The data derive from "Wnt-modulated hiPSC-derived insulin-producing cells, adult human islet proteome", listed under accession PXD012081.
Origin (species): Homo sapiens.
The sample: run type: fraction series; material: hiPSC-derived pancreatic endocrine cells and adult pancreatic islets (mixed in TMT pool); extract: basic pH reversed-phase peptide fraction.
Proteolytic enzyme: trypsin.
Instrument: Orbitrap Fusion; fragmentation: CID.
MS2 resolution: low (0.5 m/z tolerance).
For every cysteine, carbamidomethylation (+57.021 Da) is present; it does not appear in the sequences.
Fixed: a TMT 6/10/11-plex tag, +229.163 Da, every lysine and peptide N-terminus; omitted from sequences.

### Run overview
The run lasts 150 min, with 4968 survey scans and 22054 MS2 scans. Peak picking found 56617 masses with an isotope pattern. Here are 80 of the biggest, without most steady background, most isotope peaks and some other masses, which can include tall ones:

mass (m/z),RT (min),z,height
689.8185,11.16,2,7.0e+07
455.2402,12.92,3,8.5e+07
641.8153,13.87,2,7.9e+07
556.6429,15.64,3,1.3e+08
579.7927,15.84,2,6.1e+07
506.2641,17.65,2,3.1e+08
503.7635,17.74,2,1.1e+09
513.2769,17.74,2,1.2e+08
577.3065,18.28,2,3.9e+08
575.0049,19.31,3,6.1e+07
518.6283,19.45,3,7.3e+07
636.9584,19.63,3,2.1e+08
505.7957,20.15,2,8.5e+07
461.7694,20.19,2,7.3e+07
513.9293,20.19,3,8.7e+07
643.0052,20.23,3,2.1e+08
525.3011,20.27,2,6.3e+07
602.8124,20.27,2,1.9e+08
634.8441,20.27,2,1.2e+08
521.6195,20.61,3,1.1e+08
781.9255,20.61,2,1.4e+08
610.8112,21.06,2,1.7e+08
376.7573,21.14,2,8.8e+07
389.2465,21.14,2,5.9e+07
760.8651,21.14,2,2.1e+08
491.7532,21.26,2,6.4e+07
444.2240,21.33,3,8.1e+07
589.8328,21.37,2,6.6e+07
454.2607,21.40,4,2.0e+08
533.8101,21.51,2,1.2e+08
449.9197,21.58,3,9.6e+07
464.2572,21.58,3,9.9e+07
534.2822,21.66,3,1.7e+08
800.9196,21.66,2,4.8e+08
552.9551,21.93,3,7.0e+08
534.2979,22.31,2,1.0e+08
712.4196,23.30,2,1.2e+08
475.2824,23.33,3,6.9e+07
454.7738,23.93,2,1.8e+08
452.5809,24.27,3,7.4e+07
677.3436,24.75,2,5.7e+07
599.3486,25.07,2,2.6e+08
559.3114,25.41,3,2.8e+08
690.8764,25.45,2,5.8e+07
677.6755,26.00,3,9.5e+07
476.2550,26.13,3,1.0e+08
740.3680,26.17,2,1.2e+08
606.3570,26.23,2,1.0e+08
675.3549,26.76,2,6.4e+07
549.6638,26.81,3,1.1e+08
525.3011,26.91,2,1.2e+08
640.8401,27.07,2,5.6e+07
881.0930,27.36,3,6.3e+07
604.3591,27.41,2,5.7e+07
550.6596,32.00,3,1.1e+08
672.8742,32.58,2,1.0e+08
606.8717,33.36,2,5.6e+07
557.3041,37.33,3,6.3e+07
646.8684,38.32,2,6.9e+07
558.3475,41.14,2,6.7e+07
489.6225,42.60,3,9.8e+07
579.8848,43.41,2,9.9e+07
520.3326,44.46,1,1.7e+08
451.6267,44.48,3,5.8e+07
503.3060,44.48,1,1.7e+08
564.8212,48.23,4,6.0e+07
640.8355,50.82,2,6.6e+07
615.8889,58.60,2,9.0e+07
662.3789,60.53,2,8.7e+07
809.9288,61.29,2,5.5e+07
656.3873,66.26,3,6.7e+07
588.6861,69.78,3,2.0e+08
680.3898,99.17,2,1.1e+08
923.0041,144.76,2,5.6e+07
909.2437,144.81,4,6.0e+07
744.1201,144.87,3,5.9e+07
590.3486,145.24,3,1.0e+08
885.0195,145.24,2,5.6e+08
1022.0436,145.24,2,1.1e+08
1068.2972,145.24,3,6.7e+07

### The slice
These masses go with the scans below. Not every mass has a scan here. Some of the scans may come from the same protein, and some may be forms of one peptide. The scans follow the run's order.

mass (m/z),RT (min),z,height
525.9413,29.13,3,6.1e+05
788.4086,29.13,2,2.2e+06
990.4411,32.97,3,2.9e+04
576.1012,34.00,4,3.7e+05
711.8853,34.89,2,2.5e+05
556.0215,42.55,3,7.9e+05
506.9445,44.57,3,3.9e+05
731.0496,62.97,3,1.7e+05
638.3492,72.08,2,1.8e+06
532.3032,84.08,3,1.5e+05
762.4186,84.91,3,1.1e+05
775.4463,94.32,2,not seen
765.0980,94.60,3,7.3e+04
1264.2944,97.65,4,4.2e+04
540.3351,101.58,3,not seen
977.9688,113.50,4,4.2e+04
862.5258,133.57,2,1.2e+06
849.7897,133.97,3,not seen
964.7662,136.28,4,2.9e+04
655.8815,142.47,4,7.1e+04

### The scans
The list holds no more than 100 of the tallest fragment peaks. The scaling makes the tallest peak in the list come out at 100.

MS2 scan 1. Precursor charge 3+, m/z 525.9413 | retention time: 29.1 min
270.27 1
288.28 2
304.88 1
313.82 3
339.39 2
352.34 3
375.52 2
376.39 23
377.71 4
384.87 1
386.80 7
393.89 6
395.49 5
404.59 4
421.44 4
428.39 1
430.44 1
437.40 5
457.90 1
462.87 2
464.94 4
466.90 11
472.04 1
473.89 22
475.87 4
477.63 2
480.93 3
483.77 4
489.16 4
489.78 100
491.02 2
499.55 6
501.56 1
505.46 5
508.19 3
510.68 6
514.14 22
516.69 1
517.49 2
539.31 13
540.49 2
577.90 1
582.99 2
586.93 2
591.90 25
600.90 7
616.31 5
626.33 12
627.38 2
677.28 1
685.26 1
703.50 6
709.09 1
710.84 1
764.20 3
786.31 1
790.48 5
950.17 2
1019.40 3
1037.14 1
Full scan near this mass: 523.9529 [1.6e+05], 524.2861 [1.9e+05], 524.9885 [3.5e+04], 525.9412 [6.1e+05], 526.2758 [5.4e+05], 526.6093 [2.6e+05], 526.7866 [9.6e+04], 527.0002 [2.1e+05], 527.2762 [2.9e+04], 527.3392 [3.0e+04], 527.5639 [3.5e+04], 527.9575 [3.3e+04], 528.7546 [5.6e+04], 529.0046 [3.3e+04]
Matched peaks:
* 376.39 = y1
* 539.31 = y2
* 626.33 = y3
* 313.82 = y3 2+
* 393.89 = y4 2+
* 437.40 = y5 2+
* 480.93 = y6 2+
* 616.31 = b4
* 703.50 = b5
* 352.34 = b5 2+
* 790.48 = b6
* 475.87 = b7 2+
* 600.90 = b9 2+
* 466.90 = b7-H2O 2+
* 591.90 = b9-H2O 2+
* 540.49 = y2 M+1
* 627.38 = y3 M+1
Peptide call: TDGLSSCSYK (0.99)

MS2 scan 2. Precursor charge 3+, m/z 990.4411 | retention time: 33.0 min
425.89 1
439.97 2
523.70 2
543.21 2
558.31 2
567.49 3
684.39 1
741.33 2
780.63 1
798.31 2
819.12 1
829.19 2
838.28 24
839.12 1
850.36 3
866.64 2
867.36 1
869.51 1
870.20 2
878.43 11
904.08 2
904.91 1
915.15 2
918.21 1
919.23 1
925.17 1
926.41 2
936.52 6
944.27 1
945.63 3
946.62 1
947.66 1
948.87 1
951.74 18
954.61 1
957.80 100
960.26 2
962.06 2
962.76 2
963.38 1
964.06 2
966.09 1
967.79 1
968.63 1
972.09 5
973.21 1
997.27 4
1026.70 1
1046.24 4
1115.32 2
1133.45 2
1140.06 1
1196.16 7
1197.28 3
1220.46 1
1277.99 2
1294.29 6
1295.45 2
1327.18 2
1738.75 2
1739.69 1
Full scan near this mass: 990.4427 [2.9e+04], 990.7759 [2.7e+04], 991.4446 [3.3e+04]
Matched peaks:
* 1294.29 = y12
* 741.33 = b7
* 878.43 = b8
* 439.97 = b8 2+
* 523.70 = b10 2+
* 567.49 = b11 2+
* 838.28 = b17 2+
* 915.15 = b19 2+
* 1327.18 = b26 2+
* 997.27 = y21-H3PO4 2+
* 829.19 = b17-H2O 2+
* 1277.99 = b26-H3PO4 2+
* 850.36 = a8
* 957.80 = parent-H3PO4 3+
* 1295.45 = y12 M+1
Peptide call: AAAAGLGHPASPGGSEDGPPGS[+79.9663]EEEDAAR (0.90)

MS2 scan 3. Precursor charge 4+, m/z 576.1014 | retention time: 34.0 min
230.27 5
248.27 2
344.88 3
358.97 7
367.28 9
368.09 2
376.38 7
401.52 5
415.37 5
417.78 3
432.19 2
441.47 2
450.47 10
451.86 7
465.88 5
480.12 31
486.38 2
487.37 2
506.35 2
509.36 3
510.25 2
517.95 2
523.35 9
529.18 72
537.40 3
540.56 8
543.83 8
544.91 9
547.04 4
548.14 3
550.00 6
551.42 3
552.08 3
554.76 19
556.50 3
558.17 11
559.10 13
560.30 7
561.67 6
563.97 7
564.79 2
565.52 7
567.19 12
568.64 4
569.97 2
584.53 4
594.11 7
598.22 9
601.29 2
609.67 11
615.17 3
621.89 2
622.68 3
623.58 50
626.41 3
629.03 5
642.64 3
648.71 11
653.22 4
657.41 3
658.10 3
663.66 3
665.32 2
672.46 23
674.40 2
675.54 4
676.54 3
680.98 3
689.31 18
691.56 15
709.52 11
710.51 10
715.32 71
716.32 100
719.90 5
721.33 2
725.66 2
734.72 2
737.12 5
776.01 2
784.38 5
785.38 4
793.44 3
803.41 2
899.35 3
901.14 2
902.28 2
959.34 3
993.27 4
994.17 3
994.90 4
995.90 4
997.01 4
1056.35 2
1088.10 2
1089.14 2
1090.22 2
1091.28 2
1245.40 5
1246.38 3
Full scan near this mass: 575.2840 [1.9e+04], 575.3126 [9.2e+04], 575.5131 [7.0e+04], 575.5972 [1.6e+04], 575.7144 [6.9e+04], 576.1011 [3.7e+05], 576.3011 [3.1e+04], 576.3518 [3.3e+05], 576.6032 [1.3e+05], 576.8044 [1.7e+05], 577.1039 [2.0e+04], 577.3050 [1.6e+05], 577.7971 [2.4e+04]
Matched peaks:
* 376.38 = y1
* 367.28 = y2 2+
* 629.03 = y7 2+
* 737.12 = y9 2+
* 793.44 = y10 2+
* 648.71 = y11 3+
* 716.32 = b2
* 480.12 = b4 2+
* 523.35 = b5 2+
* 559.10 = b6 2+
* 623.58 = b7 2+
* 529.18 = y5 2+ or y10 3+
Peptide call: EKLESAEPPEKK (0.99)

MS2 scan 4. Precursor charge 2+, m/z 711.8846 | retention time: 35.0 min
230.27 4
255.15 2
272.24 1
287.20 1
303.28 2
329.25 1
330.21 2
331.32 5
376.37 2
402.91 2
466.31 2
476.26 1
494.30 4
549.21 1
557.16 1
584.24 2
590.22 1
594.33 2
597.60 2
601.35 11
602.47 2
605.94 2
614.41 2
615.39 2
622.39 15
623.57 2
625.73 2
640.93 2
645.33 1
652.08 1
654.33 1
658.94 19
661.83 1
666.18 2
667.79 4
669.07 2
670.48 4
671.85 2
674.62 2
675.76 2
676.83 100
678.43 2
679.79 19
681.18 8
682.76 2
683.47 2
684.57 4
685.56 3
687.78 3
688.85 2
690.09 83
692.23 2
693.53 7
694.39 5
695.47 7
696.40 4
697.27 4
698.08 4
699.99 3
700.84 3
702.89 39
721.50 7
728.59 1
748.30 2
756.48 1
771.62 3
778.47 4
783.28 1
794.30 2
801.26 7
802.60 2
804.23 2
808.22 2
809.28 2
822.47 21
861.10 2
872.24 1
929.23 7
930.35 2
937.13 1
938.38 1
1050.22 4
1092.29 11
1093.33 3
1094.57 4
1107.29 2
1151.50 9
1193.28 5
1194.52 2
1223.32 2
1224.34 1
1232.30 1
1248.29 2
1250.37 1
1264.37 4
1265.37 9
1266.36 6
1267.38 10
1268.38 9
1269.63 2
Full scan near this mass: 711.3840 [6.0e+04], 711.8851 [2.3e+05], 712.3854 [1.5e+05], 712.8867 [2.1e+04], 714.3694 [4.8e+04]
Matched peaks:
* 601.35 = y5
* 1092.29 = y9
* 331.32 = b1
* 494.30 = b2
* 622.39 = b3
* 721.50 = b4
* 822.47 = b5
* 1151.50 = b8
* 255.15 = y2-NH3
* 594.33 = a3
* 693.53 = a4
* 702.89 = parent-H2O 2+
* 602.47 = y5 M+1
* 623.57 = b3 M+1
* 1093.33 = y9 M+1
Peptide call: TYQVTPMTPR (0.99)

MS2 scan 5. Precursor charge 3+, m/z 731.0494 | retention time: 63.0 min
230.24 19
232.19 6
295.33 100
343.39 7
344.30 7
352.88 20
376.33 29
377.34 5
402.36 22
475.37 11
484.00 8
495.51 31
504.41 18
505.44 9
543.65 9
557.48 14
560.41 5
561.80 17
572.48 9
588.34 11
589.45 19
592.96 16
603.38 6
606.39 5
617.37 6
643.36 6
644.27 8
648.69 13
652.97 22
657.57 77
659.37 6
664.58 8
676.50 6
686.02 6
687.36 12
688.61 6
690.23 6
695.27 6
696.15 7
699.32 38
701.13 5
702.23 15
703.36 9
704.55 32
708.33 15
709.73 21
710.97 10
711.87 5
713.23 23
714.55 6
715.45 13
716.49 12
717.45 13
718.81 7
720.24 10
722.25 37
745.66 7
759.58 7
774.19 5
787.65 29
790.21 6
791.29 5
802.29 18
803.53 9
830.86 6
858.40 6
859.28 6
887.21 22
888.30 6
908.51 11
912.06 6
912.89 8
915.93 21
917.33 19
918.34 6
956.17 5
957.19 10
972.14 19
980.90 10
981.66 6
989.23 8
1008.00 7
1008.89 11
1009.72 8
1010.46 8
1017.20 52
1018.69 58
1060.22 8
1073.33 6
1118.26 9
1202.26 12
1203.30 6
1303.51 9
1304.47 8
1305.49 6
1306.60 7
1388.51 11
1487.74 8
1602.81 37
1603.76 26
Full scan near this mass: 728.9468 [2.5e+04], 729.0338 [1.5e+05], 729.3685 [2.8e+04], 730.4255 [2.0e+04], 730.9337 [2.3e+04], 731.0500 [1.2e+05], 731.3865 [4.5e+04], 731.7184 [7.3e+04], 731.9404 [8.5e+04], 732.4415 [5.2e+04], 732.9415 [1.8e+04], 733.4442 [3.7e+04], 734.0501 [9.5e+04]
Matched peaks:
* 376.33 = y1
* 589.45 = y3
* 295.33 = y3 2+
* 704.55 = y4
* 352.88 = y4 2+
* 402.36 = y5 2+
* 495.51 = y7 2+
* 652.97 = y9 2+
* 745.66 = y11 2+
* 859.28 = y13 2+
* 915.93 = y14 2+
* 475.37 = b2
* 588.34 = b3
* 702.23 = b4
* 759.58 = b5
* 1388.51 = b10
* 1487.74 = b11
* 1602.81 = b12
* 908.51 = b14 2+
* 572.48 = y3-NH3
* 687.36 = y4-NH3
* 592.96 = b8-H2O 2+
* 686.02 = b10-H2O 2+
* 802.29 = b12 2+ or y12 2+
* 377.34 = y1 M+1
Peptide call: MNINGQWEGEVN[+0.9840]GRK (0.99)

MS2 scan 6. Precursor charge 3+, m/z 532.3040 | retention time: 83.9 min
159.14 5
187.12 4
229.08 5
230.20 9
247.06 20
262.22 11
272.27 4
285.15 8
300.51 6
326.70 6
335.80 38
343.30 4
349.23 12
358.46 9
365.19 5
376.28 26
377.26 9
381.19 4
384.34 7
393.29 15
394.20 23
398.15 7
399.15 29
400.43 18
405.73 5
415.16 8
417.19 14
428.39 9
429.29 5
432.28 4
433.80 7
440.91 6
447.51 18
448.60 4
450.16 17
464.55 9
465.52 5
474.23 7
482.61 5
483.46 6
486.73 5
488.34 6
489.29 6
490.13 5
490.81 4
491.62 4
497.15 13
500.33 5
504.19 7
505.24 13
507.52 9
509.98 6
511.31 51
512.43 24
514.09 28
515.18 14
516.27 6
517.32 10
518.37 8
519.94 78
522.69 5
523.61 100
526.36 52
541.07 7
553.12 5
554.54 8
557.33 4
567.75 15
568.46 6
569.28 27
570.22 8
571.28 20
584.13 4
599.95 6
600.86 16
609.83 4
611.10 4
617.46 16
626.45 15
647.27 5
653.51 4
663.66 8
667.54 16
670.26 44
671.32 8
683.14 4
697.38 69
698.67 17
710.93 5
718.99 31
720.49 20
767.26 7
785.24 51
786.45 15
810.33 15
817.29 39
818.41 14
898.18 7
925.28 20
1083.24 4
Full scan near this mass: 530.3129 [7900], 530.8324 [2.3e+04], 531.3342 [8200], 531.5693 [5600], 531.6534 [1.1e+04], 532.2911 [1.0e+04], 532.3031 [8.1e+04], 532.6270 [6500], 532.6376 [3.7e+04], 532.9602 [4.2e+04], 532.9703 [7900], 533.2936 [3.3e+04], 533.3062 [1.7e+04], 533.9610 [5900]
Matched peaks:
* 262.22 = y2
* 399.15 = y3
* 569.28 = y5
* 285.15 = y5 2+
* 670.26 = y6
* 335.80 = y6 2+
* 785.24 = y7
* 393.29 = y7 2+
* 450.16 = y8 2+
* 398.15 = b2
* 511.31 = b3
* 697.38 = b4
* 810.33 = b5
* 514.09 = b7 2+
* 667.54 = b10 2+
* 710.93 = b11 2+
* 526.36 = parent-H2O 3+
* 159.14 = W immonium
* 570.22 = y5 M+1
* 671.32 = y6 M+1
Peptide call: PAIWIDTGIHSR (0.99)

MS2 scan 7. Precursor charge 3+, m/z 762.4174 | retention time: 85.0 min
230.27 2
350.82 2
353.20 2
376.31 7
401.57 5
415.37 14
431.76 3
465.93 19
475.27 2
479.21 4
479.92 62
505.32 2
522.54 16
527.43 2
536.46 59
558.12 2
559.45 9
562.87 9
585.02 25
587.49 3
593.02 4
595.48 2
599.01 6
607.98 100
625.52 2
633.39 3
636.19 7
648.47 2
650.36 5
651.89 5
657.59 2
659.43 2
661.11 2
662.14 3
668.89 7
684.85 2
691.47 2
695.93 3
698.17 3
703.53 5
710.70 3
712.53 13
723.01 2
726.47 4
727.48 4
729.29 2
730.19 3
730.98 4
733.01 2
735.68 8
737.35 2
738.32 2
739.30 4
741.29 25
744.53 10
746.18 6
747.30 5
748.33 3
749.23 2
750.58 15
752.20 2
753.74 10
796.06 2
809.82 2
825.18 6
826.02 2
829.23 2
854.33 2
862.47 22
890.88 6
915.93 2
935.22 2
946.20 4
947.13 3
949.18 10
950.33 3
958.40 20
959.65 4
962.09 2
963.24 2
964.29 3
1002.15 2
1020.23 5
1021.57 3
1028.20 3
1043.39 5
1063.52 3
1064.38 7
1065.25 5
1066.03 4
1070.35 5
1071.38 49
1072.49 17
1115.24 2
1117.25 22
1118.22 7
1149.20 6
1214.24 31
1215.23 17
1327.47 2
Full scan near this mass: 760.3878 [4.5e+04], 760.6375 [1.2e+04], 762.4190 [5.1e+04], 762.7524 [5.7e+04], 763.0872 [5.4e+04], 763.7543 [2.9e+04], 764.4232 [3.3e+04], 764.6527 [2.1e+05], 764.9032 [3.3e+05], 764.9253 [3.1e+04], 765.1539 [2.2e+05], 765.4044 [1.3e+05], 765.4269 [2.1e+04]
Matched peaks:
* 636.19 = y5
* 862.47 = y7
* 949.18 = y8
* 1020.23 = y9
* 1117.25 = y10
* 559.45 = y10 2+
* 1214.24 = y11
* 607.98 = y11 2+
* 1327.47 = y12
* 829.23 = b3
* 415.37 = b3 2+
* 958.40 = b4
* 479.92 = b4 2+
* 1071.38 = b5
* 536.46 = b5 2+
* 585.02 = b6 2+
* 668.89 = b8 2+
* 712.53 = b9 2+
* 890.88 = b12 2+
* 465.93 = y8-H2O 2+
* 950.33 = y8 M+1
* 1072.49 = b5 M+1
* 1118.22 = y10 M+1
* 1215.23 = y11 M+1
Peptide call: KLEEIPPASPEMAQMR (0.99)

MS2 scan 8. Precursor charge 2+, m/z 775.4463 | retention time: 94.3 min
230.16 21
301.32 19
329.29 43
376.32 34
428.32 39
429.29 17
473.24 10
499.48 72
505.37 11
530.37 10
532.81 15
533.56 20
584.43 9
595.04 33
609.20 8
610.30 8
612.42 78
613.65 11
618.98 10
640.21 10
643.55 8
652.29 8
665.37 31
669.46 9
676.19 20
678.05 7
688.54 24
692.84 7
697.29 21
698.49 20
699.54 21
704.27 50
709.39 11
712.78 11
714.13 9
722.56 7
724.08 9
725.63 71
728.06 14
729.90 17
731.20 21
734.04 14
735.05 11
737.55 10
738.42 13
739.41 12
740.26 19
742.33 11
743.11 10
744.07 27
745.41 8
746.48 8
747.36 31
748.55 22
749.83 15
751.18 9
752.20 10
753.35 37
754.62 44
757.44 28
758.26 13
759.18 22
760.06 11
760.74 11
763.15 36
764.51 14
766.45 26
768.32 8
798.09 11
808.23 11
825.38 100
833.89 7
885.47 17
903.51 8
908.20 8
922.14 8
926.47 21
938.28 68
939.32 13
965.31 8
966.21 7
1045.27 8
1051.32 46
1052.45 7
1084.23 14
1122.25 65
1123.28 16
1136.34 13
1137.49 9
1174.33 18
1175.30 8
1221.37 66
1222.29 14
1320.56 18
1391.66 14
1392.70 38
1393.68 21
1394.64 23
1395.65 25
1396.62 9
Matched peaks:
* 376.32 = y1
* 505.37 = y2
* 665.37 = y3
* 825.38 = y4
* 938.28 = y5
* 1051.32 = y6
* 1122.25 = y7
* 1221.37 = y8
* 329.29 = b1
* 428.32 = b2
* 499.48 = b3
* 612.42 = b4
* 725.63 = b5
* 885.47 = b6
* 301.32 = a1
* 766.45 = parent-H2O 2+
* 939.32 = y5 M+1
* 1052.45 = y6 M+1
* 1123.28 = y7 M+1
* 1222.29 = y8 M+1
Peptide call: VVALICCEK (0.99)

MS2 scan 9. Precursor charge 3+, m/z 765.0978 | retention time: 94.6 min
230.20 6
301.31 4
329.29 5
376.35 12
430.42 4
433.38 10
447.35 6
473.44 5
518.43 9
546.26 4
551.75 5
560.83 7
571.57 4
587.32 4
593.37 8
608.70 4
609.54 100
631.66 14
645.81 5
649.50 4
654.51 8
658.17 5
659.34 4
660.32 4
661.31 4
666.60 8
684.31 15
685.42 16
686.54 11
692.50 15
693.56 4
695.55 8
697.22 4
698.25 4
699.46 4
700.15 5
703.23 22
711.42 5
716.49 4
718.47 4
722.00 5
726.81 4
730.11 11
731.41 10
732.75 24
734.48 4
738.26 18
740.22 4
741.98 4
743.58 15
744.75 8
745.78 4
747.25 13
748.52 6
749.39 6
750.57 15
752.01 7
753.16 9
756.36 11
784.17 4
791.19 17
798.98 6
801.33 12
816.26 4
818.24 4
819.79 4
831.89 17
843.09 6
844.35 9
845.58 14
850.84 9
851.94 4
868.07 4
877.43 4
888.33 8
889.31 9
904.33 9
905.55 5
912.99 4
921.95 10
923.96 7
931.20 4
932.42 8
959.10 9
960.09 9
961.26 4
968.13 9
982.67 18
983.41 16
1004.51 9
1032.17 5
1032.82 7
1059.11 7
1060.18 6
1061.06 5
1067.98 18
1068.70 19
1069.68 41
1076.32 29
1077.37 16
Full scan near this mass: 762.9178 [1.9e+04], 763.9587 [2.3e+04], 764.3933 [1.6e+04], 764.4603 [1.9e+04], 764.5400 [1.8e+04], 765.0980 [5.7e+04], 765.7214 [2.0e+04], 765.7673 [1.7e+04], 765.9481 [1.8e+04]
Matched peaks:
* 376.35 = y1
* 447.35 = y2
* 518.43 = y3
* 631.66 = y4
* 1004.51 = y7
* 609.54 = y9 2+
* 695.55 = y11 2+
* 752.01 = y12 2+
* 932.42 = y15 2+
* 983.41 = y16 2+
* 329.29 = b1
* 593.37 = b3
* 692.50 = b4
* 703.23 = b11 2+
* 831.89 = b13 2+
* 301.31 = a1
* 693.56 = b4 M+1
Peptide call: VTYVVIGDGRDEEIAAK (0.99)

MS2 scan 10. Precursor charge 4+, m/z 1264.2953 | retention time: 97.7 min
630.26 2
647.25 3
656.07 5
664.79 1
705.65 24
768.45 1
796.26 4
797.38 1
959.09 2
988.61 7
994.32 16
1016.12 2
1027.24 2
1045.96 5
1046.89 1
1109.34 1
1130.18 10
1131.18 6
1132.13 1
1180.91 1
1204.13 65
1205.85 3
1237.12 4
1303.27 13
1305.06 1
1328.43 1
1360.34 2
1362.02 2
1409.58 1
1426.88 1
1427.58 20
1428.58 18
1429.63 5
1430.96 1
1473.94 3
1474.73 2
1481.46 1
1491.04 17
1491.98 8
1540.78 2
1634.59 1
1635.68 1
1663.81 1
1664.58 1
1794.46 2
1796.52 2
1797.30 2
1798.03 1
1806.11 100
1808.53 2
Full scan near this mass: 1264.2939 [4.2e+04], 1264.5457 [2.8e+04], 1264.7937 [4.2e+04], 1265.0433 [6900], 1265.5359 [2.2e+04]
Matched peaks: no assignments
Peptide call: unknown

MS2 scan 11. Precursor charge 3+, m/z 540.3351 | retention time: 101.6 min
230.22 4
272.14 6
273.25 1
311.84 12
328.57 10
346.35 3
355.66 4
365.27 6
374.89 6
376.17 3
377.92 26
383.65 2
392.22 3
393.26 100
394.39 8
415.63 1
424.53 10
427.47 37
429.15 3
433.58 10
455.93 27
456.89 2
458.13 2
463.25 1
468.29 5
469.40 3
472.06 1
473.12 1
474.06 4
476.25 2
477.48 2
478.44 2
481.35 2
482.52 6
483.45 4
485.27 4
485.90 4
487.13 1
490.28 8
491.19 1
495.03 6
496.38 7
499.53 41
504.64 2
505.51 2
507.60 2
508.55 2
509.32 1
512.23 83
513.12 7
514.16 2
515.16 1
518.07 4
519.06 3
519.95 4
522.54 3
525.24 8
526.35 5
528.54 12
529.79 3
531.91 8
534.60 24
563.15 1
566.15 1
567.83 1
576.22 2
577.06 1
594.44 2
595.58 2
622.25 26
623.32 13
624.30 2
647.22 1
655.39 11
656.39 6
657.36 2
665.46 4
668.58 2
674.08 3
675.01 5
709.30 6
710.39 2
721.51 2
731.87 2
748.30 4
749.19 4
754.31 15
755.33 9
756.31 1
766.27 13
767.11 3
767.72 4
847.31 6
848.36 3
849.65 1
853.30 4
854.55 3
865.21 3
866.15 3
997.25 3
Matched peaks:
* 272.14 = y2
* 468.29 = y4
* 525.24 = y5
* 622.25 = y6
* 311.84 = y6 2+
* 709.30 = y7
* 766.27 = y8
* 433.58 = y9 2+
* 429.15 = b2
* 655.39 = b4
* 754.31 = b5
* 377.92 = b5 2+
* 427.47 = b6 2+
* 455.93 = b7 2+
* 499.53 = b8 2+
* 534.60 = parent-H2O 3+
* 623.32 = y6 M+1
* 656.39 = b4 M+1
* 710.39 = y7 M+1
* 755.33 = b5 M+1
* 767.11 = y8 M+1
Peptide call: AQLLVVGSPGPVPR (0.99)

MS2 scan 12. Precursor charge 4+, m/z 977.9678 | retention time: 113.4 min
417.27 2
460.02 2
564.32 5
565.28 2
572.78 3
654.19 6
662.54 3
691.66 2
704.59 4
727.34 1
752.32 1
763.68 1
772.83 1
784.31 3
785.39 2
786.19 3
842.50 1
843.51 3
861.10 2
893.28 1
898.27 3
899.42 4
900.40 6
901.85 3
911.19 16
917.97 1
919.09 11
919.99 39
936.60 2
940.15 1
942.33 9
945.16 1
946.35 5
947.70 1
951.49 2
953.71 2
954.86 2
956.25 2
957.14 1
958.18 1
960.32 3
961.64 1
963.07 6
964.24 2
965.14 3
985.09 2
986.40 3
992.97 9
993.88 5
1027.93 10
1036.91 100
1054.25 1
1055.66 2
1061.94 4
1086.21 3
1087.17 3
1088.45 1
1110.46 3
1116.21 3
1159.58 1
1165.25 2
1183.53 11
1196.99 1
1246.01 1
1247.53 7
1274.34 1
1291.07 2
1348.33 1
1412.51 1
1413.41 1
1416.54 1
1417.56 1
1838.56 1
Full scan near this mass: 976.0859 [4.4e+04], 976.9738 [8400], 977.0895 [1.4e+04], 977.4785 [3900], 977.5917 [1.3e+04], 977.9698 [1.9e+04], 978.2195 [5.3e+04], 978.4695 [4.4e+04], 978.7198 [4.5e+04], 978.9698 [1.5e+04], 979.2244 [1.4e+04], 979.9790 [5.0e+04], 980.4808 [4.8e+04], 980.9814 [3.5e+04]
Matched peaks:
* 564.32 = y4
* 784.31 = y6
* 898.27 = y7
* 919.09 = y16 2+
* 963.07 = y17 2+
* 704.59 = b10 2+
* 992.97 = b14 2+
* 1036.91 = b15 2+
* 1183.53 = b18 2+
* 1247.53 = b19 2+
* 1291.07 = b20 2+
* 911.19 = y16-NH3 2+
* 1027.93 = b15-NH3 2+ or b15-H2O 2+
* 565.28 = y4 M+1
* 785.39 = y6 M+1
Peptide call: RPYTGNPQYTYNNWSPPVQSNETSNGYFLER (0.99)

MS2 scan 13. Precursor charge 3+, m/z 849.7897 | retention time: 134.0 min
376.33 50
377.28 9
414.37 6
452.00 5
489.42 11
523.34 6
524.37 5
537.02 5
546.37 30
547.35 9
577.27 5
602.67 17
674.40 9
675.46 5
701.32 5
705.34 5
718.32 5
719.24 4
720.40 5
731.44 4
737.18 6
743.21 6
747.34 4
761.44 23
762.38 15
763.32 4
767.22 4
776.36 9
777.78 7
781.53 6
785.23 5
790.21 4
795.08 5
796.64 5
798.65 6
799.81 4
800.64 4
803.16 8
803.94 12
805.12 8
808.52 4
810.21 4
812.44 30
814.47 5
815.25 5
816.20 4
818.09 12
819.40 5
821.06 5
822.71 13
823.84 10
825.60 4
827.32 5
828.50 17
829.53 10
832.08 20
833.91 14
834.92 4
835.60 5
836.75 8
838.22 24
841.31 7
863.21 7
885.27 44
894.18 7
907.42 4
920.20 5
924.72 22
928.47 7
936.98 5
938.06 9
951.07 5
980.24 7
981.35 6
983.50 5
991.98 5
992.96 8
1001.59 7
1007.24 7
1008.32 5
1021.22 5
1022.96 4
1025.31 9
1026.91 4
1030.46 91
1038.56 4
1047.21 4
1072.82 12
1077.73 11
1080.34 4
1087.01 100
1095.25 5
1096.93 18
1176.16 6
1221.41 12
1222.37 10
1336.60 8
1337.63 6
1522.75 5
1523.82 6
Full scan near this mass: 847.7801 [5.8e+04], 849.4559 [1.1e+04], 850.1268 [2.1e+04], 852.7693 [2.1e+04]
Matched peaks:
* 376.33 = y1
* 489.42 = y2
* 546.37 = y3
* 674.40 = y4
* 761.44 = y5
* 924.72 = y6
* 720.40 = y10 2+
* 814.47 = y12 2+
* 414.37 = b2
* 705.34 = b4
* 776.36 = b5
* 1522.75 = b12
* 812.44 = b13 2+
* 1001.59 = b16 2+
* 1030.46 = b17 2+
* 1087.01 = b18 2+
* 833.91 = y13-H2O 2+
* 885.27 = b14-H2O 2+
* 1077.73 = b18-H2O 2+
* 992.96 = b16-H2O 2+ or b16-NH3 2+
* 377.28 = y1 M+1
* 547.35 = y3 M+1
* 675.46 = y4 M+1
* 762.38 = y5 M+1
Peptide call: AIYQASGSTIDWTYSQGIK (0.99)

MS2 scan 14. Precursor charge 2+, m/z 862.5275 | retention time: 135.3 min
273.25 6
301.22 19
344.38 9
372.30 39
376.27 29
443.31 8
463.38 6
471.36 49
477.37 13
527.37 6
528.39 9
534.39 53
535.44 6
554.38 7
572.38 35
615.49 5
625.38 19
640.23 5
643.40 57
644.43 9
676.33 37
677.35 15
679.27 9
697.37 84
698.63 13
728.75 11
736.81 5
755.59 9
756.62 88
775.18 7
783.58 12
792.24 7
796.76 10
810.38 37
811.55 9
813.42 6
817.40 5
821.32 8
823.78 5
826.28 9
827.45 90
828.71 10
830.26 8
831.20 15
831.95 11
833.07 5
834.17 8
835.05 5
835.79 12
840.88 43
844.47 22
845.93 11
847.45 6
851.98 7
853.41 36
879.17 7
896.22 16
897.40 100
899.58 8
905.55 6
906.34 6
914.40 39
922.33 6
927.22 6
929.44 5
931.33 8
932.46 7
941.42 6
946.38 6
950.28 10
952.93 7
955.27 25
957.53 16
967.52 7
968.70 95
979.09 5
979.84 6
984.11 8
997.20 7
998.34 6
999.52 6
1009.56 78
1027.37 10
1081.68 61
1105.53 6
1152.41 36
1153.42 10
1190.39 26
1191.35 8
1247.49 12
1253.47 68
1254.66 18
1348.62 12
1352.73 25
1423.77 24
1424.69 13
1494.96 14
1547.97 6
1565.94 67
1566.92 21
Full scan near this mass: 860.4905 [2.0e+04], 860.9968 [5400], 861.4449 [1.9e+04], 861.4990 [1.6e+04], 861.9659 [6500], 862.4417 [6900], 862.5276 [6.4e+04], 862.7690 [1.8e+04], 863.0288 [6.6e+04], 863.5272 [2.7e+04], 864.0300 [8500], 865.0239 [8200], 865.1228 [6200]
Matched peaks:
* 376.27 = y1
* 477.37 = y2
* 534.39 = y3
* 697.37 = y4
* 810.38 = y5
* 897.40 = y6
* 968.70 = y7
* 1081.68 = y8
* 1152.41 = y9
* 1253.47 = y10
* 1352.73 = y11
* 1423.77 = y12
* 301.22 = b1
* 372.30 = b2
* 471.36 = b3
* 572.38 = b4
* 643.40 = b5
* 756.62 = b6
* 827.45 = b7
* 914.40 = b8
* 1027.37 = b9
* 1247.49 = b11
* 1348.62 = b12
* 679.27 = y4-H2O
* 554.38 = b4-H2O
* 625.38 = b5-H2O
* 1009.56 = b9-H2O
* 273.25 = a1
* 344.38 = a2
* 443.31 = a3
* 615.49 = a5
* 999.52 = a9
* 853.41 = parent-H2O 2+
* 535.44 = y3 M+1
* 644.43 = b5 M+1
* 811.55 = y5 M+1
* 1153.42 = y9 M+1
* 1254.66 = y10 M+1
* 1424.69 = y12 M+1
Peptide call: AAVTALASLYGTK (0.90)

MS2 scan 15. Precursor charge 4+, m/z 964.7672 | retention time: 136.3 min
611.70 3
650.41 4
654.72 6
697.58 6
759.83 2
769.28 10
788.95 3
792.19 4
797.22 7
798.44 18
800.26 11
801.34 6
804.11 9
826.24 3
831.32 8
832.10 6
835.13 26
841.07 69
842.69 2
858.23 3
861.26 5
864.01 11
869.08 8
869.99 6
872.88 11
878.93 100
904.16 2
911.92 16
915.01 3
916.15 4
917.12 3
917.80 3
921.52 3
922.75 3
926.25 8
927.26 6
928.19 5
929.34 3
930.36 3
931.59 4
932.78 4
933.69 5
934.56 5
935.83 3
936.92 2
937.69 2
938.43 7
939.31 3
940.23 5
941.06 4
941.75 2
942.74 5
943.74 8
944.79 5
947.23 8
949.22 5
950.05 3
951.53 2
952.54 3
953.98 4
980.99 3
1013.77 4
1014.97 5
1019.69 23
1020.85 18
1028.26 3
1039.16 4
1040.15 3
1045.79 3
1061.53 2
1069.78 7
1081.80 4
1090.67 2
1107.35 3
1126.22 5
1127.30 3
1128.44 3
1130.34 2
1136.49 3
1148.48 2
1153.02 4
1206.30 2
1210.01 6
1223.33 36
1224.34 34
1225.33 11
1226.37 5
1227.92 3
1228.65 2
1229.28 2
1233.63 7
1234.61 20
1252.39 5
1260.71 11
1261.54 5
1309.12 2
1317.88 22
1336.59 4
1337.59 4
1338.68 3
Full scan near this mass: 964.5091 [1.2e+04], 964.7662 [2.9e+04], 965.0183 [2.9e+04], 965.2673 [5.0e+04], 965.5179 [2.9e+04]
Matched peaks:
* 797.22 = y7
* 926.25 = y8
* 1223.33 = y11
* 1336.59 = y12
* 1019.69 = y23 3+
* 800.26 = b6
* 769.28 = b15 3+
* 1260.71 = b17 2+
* 841.07 = b17 3+
* 801.34 = b6 M+1
* 927.26 = y8 M+1
* 1224.34 = y11 M+1
* 1337.59 = y12 M+1
Peptide call: ALAEADSTKKEEETNSQLPSLEFLSSTSR (0.99)

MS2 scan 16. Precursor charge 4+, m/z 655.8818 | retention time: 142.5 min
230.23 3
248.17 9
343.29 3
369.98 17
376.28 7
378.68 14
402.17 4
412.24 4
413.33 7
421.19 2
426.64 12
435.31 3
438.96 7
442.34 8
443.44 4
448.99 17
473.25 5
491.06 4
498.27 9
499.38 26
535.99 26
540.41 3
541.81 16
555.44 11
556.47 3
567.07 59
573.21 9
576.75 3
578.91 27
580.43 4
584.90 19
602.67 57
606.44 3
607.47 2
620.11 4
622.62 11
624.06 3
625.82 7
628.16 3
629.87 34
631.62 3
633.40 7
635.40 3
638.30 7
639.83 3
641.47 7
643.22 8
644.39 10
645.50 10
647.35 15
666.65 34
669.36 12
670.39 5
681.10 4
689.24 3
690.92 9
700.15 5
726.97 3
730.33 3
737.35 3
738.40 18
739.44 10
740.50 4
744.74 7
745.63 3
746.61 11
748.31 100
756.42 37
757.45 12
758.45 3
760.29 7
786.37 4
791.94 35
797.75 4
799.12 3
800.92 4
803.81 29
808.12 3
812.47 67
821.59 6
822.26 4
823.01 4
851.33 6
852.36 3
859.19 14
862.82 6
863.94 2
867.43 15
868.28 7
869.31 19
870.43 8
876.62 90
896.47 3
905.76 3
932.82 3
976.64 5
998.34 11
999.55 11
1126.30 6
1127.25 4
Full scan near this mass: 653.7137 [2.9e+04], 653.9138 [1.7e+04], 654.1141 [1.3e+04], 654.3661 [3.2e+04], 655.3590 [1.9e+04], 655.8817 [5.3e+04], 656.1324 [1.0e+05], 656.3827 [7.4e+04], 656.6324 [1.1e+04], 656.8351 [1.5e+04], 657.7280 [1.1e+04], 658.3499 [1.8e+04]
Matched peaks:
* 376.28 = y1
* 756.42 = y4
* 378.68 = y4 2+
* 791.94 = y12 2+
* 343.29 = b1
* 442.34 = b2
* 555.44 = b3
* 869.31 = b13 2+
* 473.25 = y2-H2O
* 738.40 = y4-H2O
* 867.43 = y6-NH3
* 556.47 = b3 M+1
* 757.45 = y4 M+1
* 868.28 = y6-NH3 M+1
Peptide call: LVLLALWVWPSTQAGHQDK (0.35); alternatively LVNSGIYKAAFPLHDCK (0.05)

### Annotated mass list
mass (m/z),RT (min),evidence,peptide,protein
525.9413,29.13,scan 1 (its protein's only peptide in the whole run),TDGLSSCSYK,B4GALT4 (rests on one peptide)
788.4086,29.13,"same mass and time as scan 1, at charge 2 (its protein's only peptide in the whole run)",TDGLSSCSYK,B4GALT4 (rests on one peptide)
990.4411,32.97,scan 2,AAAAGLGHPASPGGSEDGPPGS[+79.9663]EEEDAAR,ARID3A
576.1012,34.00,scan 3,EKLESAEPPEKK,ARID3A
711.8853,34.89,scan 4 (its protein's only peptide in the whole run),TYQVTPMTPR,DLGAP5 (rests on one peptide)
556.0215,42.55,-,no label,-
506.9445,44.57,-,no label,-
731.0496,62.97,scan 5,MNINGQWEGEVN[+0.9840]GRK,CRKL
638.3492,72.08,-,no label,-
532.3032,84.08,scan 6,PAIWIDTGIHSR,CPA1 (or a close relative)
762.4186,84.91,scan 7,KLEEIPPASPEMAQMR,EP400 (or a close relative)
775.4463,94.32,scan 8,VVALICCEK,DICER1
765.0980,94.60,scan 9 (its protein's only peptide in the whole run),VTYVVIGDGRDEEIAAK,EYA3 (rests on one peptide)
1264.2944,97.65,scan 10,no label,-
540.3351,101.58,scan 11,AQLLVVGSPGPVPR,L1CAM
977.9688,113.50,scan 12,RPYTGNPQYTYNNWSPPVQSNETSNGYFLER,USP9X
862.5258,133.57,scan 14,AAVTALASLYGTK,CPA1
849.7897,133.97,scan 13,AIYQASGSTIDWTYSQGIK,CPA1
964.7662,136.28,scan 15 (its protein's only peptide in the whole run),ALAEADSTKKEEETNSQLPSLEFLSSTSR,ZBTB3 (rests on one peptide)
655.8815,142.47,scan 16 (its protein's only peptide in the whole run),LVLLALWVWPSTQAGHQDK (only a guess),"THBS2, if the peptide is right (rests on one peptide)"

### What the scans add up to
- Scans 2 and 3: 2 peptides of AT-rich interactive domain-containing protein 3A (ARID3A, Q99856). These scans cover residues 67-95 and 451-462 of its 593 residues.
- Scans 6, 13 and 14: 3 peptides of Carboxypeptidase A1 (CPA1, P15085). These scans cover residues 170-181, 335-347 and 356-374 of its 419 residues. 1 of the peptides could also come from a close relative.